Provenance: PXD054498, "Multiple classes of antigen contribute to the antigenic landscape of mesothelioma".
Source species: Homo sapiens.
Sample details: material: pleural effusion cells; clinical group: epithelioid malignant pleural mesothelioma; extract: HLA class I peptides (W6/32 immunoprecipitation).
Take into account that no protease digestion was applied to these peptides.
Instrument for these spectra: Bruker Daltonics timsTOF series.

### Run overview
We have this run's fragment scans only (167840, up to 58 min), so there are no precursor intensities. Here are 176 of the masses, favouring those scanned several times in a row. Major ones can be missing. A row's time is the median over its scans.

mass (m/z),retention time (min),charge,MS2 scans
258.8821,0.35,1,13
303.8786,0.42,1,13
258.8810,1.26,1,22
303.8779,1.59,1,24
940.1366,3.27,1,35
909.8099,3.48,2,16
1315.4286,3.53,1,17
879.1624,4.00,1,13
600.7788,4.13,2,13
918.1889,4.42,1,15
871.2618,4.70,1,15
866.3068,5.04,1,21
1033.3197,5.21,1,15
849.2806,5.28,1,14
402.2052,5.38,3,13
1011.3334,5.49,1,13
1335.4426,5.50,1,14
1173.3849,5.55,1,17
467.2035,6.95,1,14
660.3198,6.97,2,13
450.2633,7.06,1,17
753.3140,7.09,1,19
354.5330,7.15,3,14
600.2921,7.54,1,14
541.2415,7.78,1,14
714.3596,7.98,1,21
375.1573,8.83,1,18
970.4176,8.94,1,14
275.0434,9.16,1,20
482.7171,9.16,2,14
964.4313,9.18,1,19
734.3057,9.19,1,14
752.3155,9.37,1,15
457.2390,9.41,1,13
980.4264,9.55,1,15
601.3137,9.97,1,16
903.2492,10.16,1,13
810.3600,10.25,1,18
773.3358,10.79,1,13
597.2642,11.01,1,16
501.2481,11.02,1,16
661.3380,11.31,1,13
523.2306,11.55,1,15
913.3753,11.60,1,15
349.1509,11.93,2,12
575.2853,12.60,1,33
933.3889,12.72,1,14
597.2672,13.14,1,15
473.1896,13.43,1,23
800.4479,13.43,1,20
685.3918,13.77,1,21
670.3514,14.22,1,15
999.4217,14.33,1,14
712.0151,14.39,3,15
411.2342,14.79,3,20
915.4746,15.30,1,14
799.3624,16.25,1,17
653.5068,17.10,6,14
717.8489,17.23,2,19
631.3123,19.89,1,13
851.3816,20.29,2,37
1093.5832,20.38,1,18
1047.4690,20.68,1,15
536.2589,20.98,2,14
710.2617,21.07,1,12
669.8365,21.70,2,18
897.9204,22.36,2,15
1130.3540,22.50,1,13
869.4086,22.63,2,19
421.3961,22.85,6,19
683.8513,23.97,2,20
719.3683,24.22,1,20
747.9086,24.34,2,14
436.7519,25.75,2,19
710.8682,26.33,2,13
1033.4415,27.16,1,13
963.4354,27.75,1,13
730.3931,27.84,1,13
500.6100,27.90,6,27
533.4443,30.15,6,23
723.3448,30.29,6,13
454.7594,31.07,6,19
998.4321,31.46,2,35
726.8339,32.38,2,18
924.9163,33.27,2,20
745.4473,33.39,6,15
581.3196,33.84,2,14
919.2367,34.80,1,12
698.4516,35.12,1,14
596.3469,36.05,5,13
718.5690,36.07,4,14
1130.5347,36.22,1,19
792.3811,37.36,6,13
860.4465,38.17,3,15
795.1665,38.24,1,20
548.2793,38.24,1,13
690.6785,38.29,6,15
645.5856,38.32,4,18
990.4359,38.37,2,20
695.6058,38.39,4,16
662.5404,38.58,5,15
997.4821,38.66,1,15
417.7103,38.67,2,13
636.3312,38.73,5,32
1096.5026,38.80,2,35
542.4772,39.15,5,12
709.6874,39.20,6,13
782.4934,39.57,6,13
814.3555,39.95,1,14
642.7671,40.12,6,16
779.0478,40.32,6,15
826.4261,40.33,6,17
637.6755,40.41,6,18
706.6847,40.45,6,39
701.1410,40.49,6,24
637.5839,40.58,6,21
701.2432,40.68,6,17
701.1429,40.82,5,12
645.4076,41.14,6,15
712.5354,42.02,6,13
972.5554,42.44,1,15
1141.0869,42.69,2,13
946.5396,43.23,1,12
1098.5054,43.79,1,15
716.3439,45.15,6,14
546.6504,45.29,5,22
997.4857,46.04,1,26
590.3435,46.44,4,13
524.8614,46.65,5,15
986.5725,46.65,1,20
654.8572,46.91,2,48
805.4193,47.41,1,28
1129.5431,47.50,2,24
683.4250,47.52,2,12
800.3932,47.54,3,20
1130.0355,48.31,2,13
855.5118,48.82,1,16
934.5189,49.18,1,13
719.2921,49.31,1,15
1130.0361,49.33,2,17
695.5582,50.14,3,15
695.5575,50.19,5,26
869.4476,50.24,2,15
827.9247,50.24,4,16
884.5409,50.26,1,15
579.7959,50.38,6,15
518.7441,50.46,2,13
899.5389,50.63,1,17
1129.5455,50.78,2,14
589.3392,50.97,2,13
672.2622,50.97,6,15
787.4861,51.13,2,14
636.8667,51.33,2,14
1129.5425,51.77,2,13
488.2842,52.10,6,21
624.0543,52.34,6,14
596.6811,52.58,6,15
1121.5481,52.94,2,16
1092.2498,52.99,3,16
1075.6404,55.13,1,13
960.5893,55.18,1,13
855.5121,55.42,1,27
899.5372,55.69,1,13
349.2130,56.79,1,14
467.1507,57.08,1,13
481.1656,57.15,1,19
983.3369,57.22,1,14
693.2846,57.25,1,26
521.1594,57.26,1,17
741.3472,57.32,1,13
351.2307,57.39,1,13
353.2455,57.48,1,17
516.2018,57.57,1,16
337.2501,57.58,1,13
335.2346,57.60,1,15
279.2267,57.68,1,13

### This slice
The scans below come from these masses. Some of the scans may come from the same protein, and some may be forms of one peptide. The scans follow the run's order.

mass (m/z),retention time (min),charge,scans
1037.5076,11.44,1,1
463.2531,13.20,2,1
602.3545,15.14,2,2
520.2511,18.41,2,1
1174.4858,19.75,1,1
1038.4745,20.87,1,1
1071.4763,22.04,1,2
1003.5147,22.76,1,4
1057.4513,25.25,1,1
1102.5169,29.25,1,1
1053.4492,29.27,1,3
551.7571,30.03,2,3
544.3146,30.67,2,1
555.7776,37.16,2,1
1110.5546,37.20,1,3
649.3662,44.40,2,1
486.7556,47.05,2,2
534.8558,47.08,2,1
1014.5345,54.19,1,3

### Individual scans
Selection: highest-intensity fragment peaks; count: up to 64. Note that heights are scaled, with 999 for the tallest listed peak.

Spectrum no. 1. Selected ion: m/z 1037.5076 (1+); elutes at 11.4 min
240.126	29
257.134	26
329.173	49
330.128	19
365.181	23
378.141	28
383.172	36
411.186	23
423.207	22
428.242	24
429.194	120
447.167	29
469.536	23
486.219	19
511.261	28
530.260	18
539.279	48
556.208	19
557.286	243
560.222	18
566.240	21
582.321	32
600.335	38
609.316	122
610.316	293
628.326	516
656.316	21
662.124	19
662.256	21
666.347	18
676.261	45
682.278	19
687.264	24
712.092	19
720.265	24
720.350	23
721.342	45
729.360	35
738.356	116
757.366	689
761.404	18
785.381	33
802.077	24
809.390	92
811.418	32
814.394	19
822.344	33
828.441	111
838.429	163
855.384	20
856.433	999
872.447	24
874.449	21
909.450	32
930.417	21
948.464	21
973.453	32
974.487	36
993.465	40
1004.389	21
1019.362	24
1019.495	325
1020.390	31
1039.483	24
Labelled peaks: 609.316 = y5; 738.356 = y6; 809.390 = y7; 429.194 = b4; 557.286 = b5; 628.326 = b6; 757.366 = b7; 856.433 = b8; 720.350 = y6-H2O; 721.342 = y6-NH3; 411.186 = b4-H2O; 539.279 = b5-H2O; 610.316 = b6-H2O; 838.429 = b8-H2O; 600.335 = a6; 729.360 = a7; 828.441 = a8; 1019.495 = precursor-H2O; 329.173 = int(AEK); 428.242 = int(VAEK)
Putative peptide: EVAEKAEVY
Est. probability: 99%
Alternative assignments: n/a

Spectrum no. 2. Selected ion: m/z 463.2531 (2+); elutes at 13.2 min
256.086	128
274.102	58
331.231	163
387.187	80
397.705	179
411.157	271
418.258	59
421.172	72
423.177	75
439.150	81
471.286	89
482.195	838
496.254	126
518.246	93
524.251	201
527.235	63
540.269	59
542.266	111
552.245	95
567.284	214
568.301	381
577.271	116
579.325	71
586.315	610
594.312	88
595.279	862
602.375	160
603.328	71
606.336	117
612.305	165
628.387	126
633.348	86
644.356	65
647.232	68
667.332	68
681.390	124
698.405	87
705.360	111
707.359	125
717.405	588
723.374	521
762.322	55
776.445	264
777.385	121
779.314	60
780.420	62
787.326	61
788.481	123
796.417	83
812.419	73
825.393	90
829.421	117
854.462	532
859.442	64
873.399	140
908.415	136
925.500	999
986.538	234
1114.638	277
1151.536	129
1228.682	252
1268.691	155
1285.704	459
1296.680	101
Labelled peaks: 331.231 = y3; 602.375 = y6; 717.405 = y7; 854.462 = y8; 411.157 = b4; 482.195 = b5; 595.279 = b6; 723.374 = b7; 397.705 = b8++; 577.271 = b6-H2O; 705.360 = b7-H2O; 777.385 = b8-NH3; 567.284 = a6; 925.500 = precursor; 256.086 = int(DSA-H2O); 274.102 = int(DSA); 387.187 = int(DSAI)
Putative peptide: AHDSAIKAL
Est. probability: 99%
Alternative assignments: n/a

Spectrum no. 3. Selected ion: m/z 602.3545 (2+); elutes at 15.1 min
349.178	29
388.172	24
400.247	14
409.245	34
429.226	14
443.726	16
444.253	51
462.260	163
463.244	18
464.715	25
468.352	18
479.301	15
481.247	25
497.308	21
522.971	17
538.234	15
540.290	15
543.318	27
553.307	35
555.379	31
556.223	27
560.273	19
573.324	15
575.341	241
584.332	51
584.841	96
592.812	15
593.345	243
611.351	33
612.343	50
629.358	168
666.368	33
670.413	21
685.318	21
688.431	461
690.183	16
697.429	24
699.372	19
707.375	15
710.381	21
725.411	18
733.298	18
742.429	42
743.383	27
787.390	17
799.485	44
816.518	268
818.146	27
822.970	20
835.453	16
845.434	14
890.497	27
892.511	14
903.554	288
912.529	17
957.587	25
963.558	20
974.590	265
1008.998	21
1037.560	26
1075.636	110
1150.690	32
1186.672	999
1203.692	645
Labelled peaks: 349.178 = y3; 462.260 = y4; 575.341 = y5; 688.431 = y6; 816.518 = y7; 903.554 = y8; 974.590 = y9; 1075.636 = y10; 388.172 = b4; 629.358 = b6; 742.429 = b7; 444.253 = y4-H2O; 670.413 = y6-H2O; 799.485 = y7-NH3; 400.247 = y7-NH3++; 957.587 = y9-NH3; 611.351 = b6-H2O; 612.343 = b6-NH3; 725.411 = b7-NH3; 593.345 = precursor-H2O++; 1203.692 = precursor; 468.352 = int(KLIL)
Putative peptide: QTASKLILSSR
Est. probability: 99%
Alternative assignments: n/a

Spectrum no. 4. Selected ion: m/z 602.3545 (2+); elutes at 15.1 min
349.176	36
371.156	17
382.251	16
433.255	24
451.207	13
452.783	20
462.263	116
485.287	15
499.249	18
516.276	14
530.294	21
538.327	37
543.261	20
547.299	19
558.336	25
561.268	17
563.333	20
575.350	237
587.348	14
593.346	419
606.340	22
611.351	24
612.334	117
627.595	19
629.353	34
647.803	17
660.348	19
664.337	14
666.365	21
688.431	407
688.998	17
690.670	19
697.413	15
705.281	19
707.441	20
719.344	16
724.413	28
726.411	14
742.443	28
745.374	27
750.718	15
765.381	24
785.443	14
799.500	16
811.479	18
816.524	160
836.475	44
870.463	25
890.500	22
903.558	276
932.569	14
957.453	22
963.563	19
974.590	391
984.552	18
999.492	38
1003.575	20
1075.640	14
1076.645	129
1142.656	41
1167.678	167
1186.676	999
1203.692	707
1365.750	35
The same precursor as scan 3 and at about the same time. Shared peaks include that scan's y3, y4, y5, y6, y7, y8, y9 and y10.
Labelled peaks: 349.176 = y3; 462.263 = y4; 575.350 = y5; 688.431 = y6; 816.524 = y7; 903.558 = y8; 974.590 = y9; 1075.640 = y10; 538.327 = y10++; 516.276 = b5; 629.353 = b6; 742.443 = b7; 799.500 = y7-NH3; 371.156 = b4-NH3; 499.249 = b5-NH3; 611.351 = b6-H2O; 612.334 = b6-NH3; 593.346 = precursor-H2O++; 1203.692 = precursor
Putative peptide: QTASKLILSSR
Est. probability: 99%
Alternative assignments: n/a

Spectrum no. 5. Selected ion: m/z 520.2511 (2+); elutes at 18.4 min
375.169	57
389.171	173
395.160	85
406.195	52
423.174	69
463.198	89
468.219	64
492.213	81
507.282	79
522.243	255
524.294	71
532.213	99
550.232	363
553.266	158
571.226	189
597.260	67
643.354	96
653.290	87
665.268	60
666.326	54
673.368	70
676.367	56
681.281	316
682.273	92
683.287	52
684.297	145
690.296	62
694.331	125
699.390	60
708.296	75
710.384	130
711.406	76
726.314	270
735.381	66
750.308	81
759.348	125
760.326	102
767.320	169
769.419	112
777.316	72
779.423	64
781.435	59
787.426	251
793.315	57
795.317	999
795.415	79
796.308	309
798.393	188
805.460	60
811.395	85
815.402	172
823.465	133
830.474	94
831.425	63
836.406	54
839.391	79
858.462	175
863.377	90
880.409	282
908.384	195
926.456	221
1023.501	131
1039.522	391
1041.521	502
Labelled peaks: 815.402 = y7; 550.232 = b5; 681.281 = b6; 795.317 = b7; 908.384 = b8; 468.219 = y8-NH3++; 395.160 = b4-H2O; 532.213 = b5-H2O; 777.316 = b7-H2O; 522.243 = a5; 767.320 = a7; 880.409 = a8; 463.198 = int(HSTH); 682.273 = b6 M+1; 683.287 = b6 M+2; 796.308 = b7 M+1
Putative peptide: SHSTHMNIL
Est. probability: 85%
Alternative assignments: anything else 15%

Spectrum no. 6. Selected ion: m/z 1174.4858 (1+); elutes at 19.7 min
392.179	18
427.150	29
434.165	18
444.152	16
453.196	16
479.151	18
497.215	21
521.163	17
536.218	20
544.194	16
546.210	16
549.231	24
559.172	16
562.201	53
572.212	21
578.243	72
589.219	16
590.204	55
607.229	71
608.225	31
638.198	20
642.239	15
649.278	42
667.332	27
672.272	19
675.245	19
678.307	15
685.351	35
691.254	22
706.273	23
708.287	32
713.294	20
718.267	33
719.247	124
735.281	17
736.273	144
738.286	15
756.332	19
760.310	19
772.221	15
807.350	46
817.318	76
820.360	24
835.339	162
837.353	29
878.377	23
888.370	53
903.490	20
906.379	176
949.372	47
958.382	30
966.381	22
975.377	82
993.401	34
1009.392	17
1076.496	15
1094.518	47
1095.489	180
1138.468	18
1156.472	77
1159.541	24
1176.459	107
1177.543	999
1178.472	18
Labelled peaks: 607.229 = b5; 736.273 = b6; 835.339 = b7; 906.379 = b8; 993.401 = b9; 589.219 = b5-H2O; 590.204 = b5-NH3; 718.267 = b6-H2O; 719.247 = b6-NH3; 817.318 = b7-H2O; 888.370 = b8-H2O; 708.287 = a6; 807.350 = a7; 878.377 = a8; 1156.472 = precursor-H2O; 392.179 = int(YEV); 608.225 = b5 M+1
Putative peptide: QEADYEVASY
Est. probability: 99%
Alternative assignments: n/a

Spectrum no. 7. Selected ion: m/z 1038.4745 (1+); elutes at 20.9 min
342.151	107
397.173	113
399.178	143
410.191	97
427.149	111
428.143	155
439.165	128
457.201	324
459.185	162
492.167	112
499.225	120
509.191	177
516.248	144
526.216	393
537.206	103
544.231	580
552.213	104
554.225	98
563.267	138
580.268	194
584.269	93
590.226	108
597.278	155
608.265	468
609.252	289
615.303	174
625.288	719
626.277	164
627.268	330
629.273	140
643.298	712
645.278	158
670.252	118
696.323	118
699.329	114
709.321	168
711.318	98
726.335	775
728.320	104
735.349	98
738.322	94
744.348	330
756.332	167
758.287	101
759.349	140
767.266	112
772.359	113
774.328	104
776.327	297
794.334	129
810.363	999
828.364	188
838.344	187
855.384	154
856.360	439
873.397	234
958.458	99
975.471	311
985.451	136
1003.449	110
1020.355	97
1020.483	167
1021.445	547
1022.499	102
Labelled peaks: 696.323 = y6; 810.363 = y7; 457.201 = b4; 544.231 = b5; 643.298 = b6; 744.348 = b7; 873.397 = b8; 526.216 = b5-H2O; 625.288 = b6-H2O; 626.277 = b6-NH3; 726.335 = b7-H2O; 855.384 = b8-H2O; 856.360 = b8-NH3; 615.303 = a6; 1020.483 = precursor-H2O; 1021.445 = precursor-NH3
Putative peptide: VENNSVTEF
Est. probability: 99%
Alternative assignments: n/a

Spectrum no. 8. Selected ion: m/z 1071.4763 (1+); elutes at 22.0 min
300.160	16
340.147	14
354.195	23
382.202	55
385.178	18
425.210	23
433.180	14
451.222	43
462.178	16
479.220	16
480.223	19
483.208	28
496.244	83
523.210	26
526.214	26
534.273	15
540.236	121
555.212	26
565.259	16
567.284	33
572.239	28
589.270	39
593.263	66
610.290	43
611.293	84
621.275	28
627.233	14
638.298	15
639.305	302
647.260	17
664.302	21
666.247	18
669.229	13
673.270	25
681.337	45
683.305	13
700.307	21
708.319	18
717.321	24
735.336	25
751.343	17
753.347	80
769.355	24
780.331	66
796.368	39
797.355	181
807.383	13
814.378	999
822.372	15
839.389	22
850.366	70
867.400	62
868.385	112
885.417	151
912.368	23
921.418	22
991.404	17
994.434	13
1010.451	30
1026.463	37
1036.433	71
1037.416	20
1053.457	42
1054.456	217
Labelled peaks: 433.180 = y3; 589.270 = y5; 717.321 = y6; 814.378 = y7; 885.417 = y8; 483.208 = b5; 540.236 = b6; 639.305 = b7; 753.347 = b8; 867.400 = b9; 572.239 = y5-NH3; 700.307 = y6-NH3; 797.355 = y7-NH3; 868.385 = y8-NH3; 523.210 = b6-NH3; 735.336 = b8-H2O; 850.366 = b9-NH3; 839.389 = a9; 1053.457 = precursor-H2O; 1054.456 = precursor-NH3; 382.202 = int(PQGV); 385.178 = int(GVNN); 496.244 = int(PQGVN); 610.290 = int(PQGVNN)
Putative peptide: DAAPQGVNNW
Est. probability: 99%
Alternative assignments: n/a

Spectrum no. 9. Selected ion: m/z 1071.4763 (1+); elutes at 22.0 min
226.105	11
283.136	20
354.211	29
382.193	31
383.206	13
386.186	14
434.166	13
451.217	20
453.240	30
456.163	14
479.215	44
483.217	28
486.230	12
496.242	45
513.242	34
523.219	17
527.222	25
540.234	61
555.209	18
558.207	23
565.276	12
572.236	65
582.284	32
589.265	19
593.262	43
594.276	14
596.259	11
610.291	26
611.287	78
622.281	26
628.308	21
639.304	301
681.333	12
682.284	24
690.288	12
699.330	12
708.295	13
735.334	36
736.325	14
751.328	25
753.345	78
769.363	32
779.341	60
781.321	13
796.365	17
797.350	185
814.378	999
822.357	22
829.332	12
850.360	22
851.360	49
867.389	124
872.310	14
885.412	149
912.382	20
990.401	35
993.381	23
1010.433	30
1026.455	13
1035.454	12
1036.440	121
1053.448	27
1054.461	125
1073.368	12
Same precursor as scan 8 and at about the same time. Recurring here: scan 8's b5, b6, b7, b8, b9, y5, y7 and y8.
Labelled peaks: 589.265 = y5; 814.378 = y7; 885.412 = y8; 483.217 = b5; 540.234 = b6; 639.304 = b7; 753.345 = b8; 867.389 = b9; 572.236 = y5-NH3; 797.350 = y7-NH3; 622.281 = b7-NH3; 735.334 = b8-H2O; 736.325 = b8-NH3; 850.360 = b9-NH3; 1054.461 = precursor-NH3; 283.136 = int(PQG); 496.242 = int(PQGVN); 610.291 = int(PQGVNN)
Putative peptide: DAAPQGVNNW
Est. probability: 99%
Alternative assignments: n/a

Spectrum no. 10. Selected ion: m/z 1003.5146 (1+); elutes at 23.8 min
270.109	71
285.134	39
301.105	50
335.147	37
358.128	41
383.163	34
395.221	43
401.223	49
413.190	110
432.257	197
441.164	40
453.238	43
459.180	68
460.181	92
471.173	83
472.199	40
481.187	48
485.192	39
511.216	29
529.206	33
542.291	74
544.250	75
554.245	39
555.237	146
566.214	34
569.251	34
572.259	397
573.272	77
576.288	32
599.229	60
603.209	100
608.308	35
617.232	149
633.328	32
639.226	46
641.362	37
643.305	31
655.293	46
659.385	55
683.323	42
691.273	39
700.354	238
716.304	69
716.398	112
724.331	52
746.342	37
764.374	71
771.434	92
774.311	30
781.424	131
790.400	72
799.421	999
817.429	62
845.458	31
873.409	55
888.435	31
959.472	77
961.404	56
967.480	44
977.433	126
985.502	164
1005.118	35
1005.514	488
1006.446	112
Labelled peaks: 432.257 = y3; 659.385 = y5; 716.398 = y6; 845.458 = y7; 459.180 = b5; 572.259 = b6; 700.354 = b7; 799.421 = b8; 441.164 = b5-H2O; 554.245 = b6-H2O; 555.237 = b6-NH3; 683.323 = b7-NH3; 781.424 = b8-H2O; 771.434 = a8; 985.502 = precursor-H2O; 573.272 = b6 M+1
Putative peptide: SAEGNIKVW
Est. probability: 99%
Alternative assignments: n/a

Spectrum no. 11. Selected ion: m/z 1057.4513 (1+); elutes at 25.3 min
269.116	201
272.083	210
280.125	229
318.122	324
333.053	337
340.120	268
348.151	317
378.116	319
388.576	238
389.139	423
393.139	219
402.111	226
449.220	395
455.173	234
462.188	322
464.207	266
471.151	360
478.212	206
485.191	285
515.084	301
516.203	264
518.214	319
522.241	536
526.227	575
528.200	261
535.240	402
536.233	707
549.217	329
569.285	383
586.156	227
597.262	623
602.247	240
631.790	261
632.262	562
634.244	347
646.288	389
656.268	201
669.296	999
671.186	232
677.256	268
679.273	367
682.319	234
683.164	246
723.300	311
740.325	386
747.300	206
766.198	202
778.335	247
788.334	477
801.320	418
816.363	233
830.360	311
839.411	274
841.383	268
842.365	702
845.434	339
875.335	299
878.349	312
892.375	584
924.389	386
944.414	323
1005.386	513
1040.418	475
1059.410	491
Labelled peaks: 280.125 = y2; 669.296 = y5; 740.325 = y6; 841.383 = y7; 318.122 = b3; 536.233 = b5; 778.335 = b7; 892.375 = b8; 723.300 = y6-NH3; 518.214 = b5-H2O; 646.288 = b6-H2O; 875.335 = b8-NH3; 1040.418 = precursor-NH3
Putative peptide: SETAFQNNF
Est. probability: 55%
Alternative assignments: SVSDFNQNF 40%
More than one peptide fits the precursor and some of the fragments.

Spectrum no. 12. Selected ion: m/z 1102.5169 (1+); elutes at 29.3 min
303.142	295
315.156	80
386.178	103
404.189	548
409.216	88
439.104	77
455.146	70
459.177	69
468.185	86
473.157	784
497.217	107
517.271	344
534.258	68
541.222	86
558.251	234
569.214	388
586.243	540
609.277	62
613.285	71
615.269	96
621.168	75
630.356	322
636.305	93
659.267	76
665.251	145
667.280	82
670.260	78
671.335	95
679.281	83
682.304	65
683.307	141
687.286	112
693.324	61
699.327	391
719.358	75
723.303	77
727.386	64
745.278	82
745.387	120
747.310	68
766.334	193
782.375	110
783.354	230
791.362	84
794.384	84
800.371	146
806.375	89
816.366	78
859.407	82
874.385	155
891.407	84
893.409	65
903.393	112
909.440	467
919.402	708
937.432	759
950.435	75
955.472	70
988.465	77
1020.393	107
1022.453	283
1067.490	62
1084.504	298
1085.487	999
Labelled peaks: 303.142 = y2; 404.189 = y3; 517.271 = y4; 630.356 = y5; 745.387 = y6; 988.465 = y8; 473.157 = b4; 586.243 = b5; 699.327 = b6; 800.371 = b7; 937.432 = b8; 386.178 = y3-H2O; 455.146 = b4-H2O; 569.214 = b5-NH3; 682.304 = b6-NH3; 783.354 = b7-NH3; 558.251 = a5; 671.335 = a6; 909.440 = a8; 1084.504 = precursor-H2O; 1085.487 = precursor-NH3
Putative peptide: NENDIITHF
Est. probability: 99%
Alternative assignments: n/a

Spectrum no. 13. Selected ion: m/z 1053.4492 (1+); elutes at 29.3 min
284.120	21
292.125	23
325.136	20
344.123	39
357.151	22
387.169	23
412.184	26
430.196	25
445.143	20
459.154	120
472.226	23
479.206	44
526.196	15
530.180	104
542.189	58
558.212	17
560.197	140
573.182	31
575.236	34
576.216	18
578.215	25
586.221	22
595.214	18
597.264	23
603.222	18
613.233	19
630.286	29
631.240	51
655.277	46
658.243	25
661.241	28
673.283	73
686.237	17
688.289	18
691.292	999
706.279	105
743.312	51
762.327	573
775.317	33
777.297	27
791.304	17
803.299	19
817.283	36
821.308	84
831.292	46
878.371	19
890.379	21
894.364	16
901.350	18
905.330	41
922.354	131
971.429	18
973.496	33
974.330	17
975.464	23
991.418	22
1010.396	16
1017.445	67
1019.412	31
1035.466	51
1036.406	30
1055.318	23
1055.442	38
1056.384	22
Labelled peaks: 479.206 = y4; 691.292 = y6; 762.327 = y7; 890.379 = y8; 292.125 = b2; 575.236 = b5; 706.279 = b6; 821.308 = b7; 922.354 = b8; 576.216 = y5-H2O; 673.283 = y6-H2O; 558.212 = b5-NH3; 803.299 = b7-H2O; 905.330 = b8-NH3; 894.364 = a8; 1036.406 = precursor-NH3; 284.120 = int(APD); 344.123 = int(PDM); 412.184 = int(QAPD); 459.154 = int(PDMD); 560.197 = int(PDMDT)
Putative peptide: YQAPDMDTL
Est. probability: 99%
Alternative assignments: n/a

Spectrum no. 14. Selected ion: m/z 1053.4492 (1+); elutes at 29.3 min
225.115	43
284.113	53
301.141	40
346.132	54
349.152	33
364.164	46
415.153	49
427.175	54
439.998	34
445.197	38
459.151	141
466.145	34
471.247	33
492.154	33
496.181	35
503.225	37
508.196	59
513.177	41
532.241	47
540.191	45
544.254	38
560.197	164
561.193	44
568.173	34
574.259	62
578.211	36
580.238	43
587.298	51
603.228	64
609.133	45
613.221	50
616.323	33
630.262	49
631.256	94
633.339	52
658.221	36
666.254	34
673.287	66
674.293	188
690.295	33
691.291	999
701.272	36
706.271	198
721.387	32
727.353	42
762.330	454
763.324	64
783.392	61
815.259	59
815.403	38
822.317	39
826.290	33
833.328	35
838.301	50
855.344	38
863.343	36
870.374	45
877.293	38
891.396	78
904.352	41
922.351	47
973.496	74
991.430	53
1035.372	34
Same precursor as scan 13 and at about the same time. Shared peaks include that scan's b6, b8, y6 and y7.
Labelled peaks: 691.291 = y6; 762.330 = y7; 706.271 = b6; 922.351 = b8; 673.287 = y6-H2O; 904.352 = b8-H2O; 459.151 = int(PDMD); 560.197 = int(PDMDT); 561.193 = int(PDMDT) M+1; 763.324 = y7 M+1
Putative peptide: YQAPDMDTL
Est. probability: 98%
Alternative assignments: n/a

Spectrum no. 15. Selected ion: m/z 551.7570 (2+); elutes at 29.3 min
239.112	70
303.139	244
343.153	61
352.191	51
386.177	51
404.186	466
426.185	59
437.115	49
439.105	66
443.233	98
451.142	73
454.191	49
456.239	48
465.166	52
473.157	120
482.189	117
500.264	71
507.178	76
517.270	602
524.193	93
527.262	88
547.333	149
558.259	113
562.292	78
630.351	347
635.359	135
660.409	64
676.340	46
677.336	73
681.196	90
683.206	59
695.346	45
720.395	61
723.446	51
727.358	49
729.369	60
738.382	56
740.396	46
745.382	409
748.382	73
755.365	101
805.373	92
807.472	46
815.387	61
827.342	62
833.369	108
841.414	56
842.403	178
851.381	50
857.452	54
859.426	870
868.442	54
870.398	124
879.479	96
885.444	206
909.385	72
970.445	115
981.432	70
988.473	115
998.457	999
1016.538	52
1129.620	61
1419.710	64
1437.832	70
The same neutral mass as scan 12, in a different charge state and at about the same time. Shared peaks include scan 12's b4, y2, y3, y4, y5, y6 and y8.
Labelled peaks: 303.139 = y2; 404.186 = y3; 517.270 = y4; 630.351 = y5; 745.382 = y6; 859.426 = y7; 988.473 = y8; 473.157 = b4; 386.177 = y3-H2O; 727.358 = y6-H2O; 841.414 = y7-H2O; 842.403 = y7-NH3; 970.445 = y8-H2O; 239.112 = int(TH); 343.153 = int(NDI); 352.191 = int(ITH); 456.239 = int(NDII)
Putative peptide: NENDIITHF
Est. probability: 99%
Alternative assignments: n/a

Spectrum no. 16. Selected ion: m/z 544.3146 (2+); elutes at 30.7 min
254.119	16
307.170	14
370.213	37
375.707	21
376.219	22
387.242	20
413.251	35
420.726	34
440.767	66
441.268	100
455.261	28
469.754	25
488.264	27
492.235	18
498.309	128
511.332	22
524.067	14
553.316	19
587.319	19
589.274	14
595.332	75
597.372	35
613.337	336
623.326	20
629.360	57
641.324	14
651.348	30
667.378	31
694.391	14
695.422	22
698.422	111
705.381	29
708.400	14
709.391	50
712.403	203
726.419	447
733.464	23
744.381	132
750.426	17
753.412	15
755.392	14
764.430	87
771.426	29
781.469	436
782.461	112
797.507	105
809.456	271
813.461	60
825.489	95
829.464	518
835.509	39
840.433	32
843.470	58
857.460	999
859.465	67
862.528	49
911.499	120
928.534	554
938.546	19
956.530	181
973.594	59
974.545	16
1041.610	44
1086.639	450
Labelled peaks: 973.594 = y8; 370.213 = b3; 498.309 = b4; 613.337 = b5; 307.170 = b5++; 726.419 = b6; 857.460 = b7; 956.530 = b8; 254.119 = b2-NH3; 595.332 = b5-H2O; 708.400 = b6-H2O; 709.391 = b6-NH3; 840.433 = b7-NH3; 420.726 = b7-NH3++; 469.754 = b8-H2O++; 698.422 = a6; 829.464 = a7; 928.534 = a8
Putative peptide: NRVKDLMVI
Est. probability: 99%
Alternative assignments: n/a

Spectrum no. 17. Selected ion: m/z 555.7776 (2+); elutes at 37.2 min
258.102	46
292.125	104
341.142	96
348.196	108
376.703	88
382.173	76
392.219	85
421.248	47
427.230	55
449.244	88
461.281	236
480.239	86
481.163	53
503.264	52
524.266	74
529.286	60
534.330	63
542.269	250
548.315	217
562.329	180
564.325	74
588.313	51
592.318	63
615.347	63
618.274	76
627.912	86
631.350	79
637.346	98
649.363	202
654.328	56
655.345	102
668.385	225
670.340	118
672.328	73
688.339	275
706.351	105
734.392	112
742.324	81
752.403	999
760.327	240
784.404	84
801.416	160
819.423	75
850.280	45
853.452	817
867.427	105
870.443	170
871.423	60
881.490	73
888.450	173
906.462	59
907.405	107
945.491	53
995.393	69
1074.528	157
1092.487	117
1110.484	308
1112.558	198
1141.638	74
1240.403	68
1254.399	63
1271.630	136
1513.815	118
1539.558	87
Labelled peaks: 292.125 = y2; 542.269 = y4; 655.345 = y5; 752.403 = y6; 376.703 = y6++; 853.452 = y7; 427.230 = y7++; 258.102 = b2; 706.351 = b6; 819.423 = b7; 906.462 = b8; 524.266 = y4-H2O; 637.346 = y5-H2O; 734.392 = y6-H2O; 341.142 = b3-H2O; 688.339 = b6-H2O; 801.416 = b7-H2O; 888.450 = b8-H2O; 348.196 = int(PIH); 449.244 = int(TPIH); 461.281 = int(PIHI); 548.315 = int(PIHIS)
Putative peptide: EQTPIHISW
Est. probability: 99%
Alternative assignments: n/a

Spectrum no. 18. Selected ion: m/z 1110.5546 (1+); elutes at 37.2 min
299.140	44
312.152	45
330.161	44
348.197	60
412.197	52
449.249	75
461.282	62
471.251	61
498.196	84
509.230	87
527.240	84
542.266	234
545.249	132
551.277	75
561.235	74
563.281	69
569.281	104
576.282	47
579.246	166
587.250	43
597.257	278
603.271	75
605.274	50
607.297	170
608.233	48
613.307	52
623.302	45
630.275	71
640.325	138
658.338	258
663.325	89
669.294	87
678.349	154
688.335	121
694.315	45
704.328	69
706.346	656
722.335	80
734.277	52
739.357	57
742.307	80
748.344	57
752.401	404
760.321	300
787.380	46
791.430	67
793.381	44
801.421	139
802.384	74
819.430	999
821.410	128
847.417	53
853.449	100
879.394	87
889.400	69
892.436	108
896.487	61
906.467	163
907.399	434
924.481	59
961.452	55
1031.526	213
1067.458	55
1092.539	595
Same neutral mass as scan 17, at another charge and at about the same time. Shared peaks include scan 17's b6, b7, b8, y4, y6 and y7.
Labelled peaks: 542.266 = y4; 752.401 = y6; 853.449 = y7; 569.281 = b5; 706.346 = b6; 819.430 = b7; 906.467 = b8; 551.277 = b5-H2O; 688.335 = b6-H2O; 801.421 = b7-H2O; 678.349 = a6; 791.430 = a7; 1092.539 = precursor-H2O; 348.197 = int(PIH); 449.249 = int(TPIH); 461.282 = int(PIHI)
Putative peptide: EQTPIHISW
Est. probability: 99%
Alternative assignments: n/a
Apparently also in the isolation window: THDGSVYFW, charge 1, m/z 1111.49; its peaks: 498.196 = b5; 597.257 = b6; 760.321 = b7; 907.399 = b8

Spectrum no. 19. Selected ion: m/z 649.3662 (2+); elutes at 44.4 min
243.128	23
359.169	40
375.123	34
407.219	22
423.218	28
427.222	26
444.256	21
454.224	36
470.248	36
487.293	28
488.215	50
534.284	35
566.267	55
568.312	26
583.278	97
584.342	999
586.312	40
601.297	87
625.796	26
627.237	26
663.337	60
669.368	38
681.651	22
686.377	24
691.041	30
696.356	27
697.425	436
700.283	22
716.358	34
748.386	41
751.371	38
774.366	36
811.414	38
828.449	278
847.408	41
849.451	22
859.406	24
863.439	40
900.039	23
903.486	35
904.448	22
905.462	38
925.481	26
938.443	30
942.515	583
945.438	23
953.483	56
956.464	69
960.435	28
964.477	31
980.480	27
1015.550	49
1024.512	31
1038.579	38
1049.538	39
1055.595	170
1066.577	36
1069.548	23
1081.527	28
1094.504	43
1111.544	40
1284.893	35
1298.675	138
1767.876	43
Labelled peaks: 487.293 = y4; 584.342 = y5; 697.425 = y6; 828.449 = y7; 942.515 = y8; 1055.595 = y9; 243.128 = b2; 470.248 = b4; 601.297 = b5; 811.414 = b7; 925.481 = y8-NH3; 1038.579 = y9-NH3; 583.278 = b5-H2O; 696.356 = b6-H2O; 359.169 = int(INM)
Putative peptide: ELINMIPAIQR
Est. probability: 99%
Alternative assignments: n/a

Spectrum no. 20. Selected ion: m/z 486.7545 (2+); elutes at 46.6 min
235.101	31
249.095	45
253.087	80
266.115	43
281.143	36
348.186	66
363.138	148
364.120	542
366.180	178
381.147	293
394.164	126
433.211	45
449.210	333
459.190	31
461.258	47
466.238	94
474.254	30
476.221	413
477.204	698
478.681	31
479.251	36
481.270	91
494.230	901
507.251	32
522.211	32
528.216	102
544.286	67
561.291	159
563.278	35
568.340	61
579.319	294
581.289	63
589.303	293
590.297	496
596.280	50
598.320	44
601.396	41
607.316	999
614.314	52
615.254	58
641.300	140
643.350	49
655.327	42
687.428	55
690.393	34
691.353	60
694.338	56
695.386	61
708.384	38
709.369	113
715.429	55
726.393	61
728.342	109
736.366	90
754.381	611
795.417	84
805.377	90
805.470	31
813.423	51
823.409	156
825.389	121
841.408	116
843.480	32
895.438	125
Labelled peaks: 381.147 = b3; 494.230 = b4; 607.316 = b5; 754.381 = b6; 841.408 = b7; 348.186 = y3-H2O; 249.095 = b2-NH3; 363.138 = b3-H2O; 364.120 = b3-NH3; 476.221 = b4-H2O; 477.204 = b4-NH3; 589.303 = b5-H2O; 736.366 = b6-H2O; 823.409 = b7-H2O; 466.238 = a4; 579.319 = a5; 726.393 = a6; 813.423 = a7; 235.101 = int(FS); 253.087 = int(HD); 479.251 = int(HDLI)
Putative peptide: QHDLIFSL
Est. probability: 90%
Alternative assignments: FAFITSSSL 5%
More than one peptide fits the precursor and some of the fragments.

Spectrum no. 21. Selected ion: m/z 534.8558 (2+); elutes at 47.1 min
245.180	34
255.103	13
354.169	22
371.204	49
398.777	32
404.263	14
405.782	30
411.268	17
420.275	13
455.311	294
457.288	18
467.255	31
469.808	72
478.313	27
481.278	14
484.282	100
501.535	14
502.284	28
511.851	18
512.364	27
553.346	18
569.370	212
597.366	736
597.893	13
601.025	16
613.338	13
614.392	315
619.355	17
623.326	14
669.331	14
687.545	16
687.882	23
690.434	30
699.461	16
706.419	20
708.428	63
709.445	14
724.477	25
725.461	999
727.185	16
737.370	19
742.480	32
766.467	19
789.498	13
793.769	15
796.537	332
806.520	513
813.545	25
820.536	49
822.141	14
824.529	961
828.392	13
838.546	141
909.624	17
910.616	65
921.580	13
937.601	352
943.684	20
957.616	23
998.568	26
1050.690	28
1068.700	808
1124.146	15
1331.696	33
Labelled peaks: 245.180 = y2; 813.545 = y7; 371.204 = b3; 484.282 = b4; 597.366 = b5; 725.461 = b6; 824.529 = b7; 937.601 = b8; 455.311 = y4-NH3; 796.537 = y7-NH3; 354.169 = b3-NH3; 467.255 = b4-NH3; 708.428 = b6-NH3; 806.520 = b7-H2O; 404.263 = b7-NH3++; 569.370 = a5; 909.624 = a8; 1068.700 = precursor
Putative peptide: VRDLLKVIL
Est. probability: 99%
Alternative assignments: n/a

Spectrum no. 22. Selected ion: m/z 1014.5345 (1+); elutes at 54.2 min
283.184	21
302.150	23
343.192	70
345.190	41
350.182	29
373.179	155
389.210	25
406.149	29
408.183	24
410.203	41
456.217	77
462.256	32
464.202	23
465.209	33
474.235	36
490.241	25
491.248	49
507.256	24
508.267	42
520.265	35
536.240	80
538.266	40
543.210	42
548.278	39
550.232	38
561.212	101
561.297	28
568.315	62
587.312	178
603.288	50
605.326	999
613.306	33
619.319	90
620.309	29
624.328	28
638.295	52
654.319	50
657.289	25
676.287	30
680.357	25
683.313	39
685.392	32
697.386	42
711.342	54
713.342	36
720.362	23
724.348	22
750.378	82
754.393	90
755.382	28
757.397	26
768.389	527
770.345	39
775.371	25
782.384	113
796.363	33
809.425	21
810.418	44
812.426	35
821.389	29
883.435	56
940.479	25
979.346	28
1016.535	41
Labelled peaks: 508.267 = y5; 605.326 = y6; 768.389 = y7; 410.203 = b3; 507.256 = b4; 654.319 = b5; 711.342 = b6; 782.384 = b7; 883.435 = b8; 343.192 = y4-H2O; 587.312 = y6-H2O; 750.378 = y7-H2O; 754.393 = a7; 302.150 = int(PFG); 373.179 = int(PFGA); 408.183 = int(YPF); 465.209 = int(YPFG); 474.235 = int(PFGAT)
Putative peptide: FVYPFGATL
Est. probability: 90%
Alternative assignments: n/a

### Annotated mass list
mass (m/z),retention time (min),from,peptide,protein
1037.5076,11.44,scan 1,EVAEKAEVY,RIOK2
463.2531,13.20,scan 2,AHDSAIKAL,DMXL2
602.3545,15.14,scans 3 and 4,QTASKLILSSR,DMXL2
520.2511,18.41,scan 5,SHSTHMNIL,DMXL2
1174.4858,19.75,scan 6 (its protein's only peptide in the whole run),QEADYEVASY,FAM120B (rests on one peptide)
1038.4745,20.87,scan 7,VENNSVTEF,RIOK2
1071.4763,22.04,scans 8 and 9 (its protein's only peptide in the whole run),DAAPQGVNNW,NIF3L1 (rests on one peptide)
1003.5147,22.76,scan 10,SAEGNIKVW,DMXL2
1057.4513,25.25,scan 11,SETAFQNNF (uncertain),"IFT52, if the peptide is right"
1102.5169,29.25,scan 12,NENDIITHF,MED23
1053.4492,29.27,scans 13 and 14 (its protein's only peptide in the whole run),YQAPDMDTL,IKBKG (rests on one peptide)
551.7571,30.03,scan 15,NENDIITHF,MED23
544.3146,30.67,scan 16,NRVKDLMVI,CLPTM1L
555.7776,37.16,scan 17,EQTPIHISW,CDKN3
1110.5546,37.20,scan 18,EQTPIHISW,CDKN3
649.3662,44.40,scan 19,ELINMIPAIQR,DMXL2
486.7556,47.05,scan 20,QHDLIFSL,-
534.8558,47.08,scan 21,VRDLLKVIL,MED23
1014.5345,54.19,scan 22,FVYPFGATL,IFT52

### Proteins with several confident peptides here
- Scans 1 and 7: 2 peptides of Serine/threonine-protein kinase RIO2 (RIOK2, Q9BVS4). These scans cover residues 340-348 and 408-416 of its 552 residues.
- Scans 2, 3, 4, 5, 10 and 19: 5 peptides of DmX-like protein 2 (DMXL2, Q8TDJ6). These scans cover residues 598-606, 965-975, 1612-1622, 2940-2948 and 2961-2969 of its 3036 residues.
- Scans 12, 15 and 21: 2 peptides of Mediator of RNA polymerase II transcription subunit 23 (MED23, Q9ULK4). These scans cover residues 134-142 and 772-780 of its 1368 residues.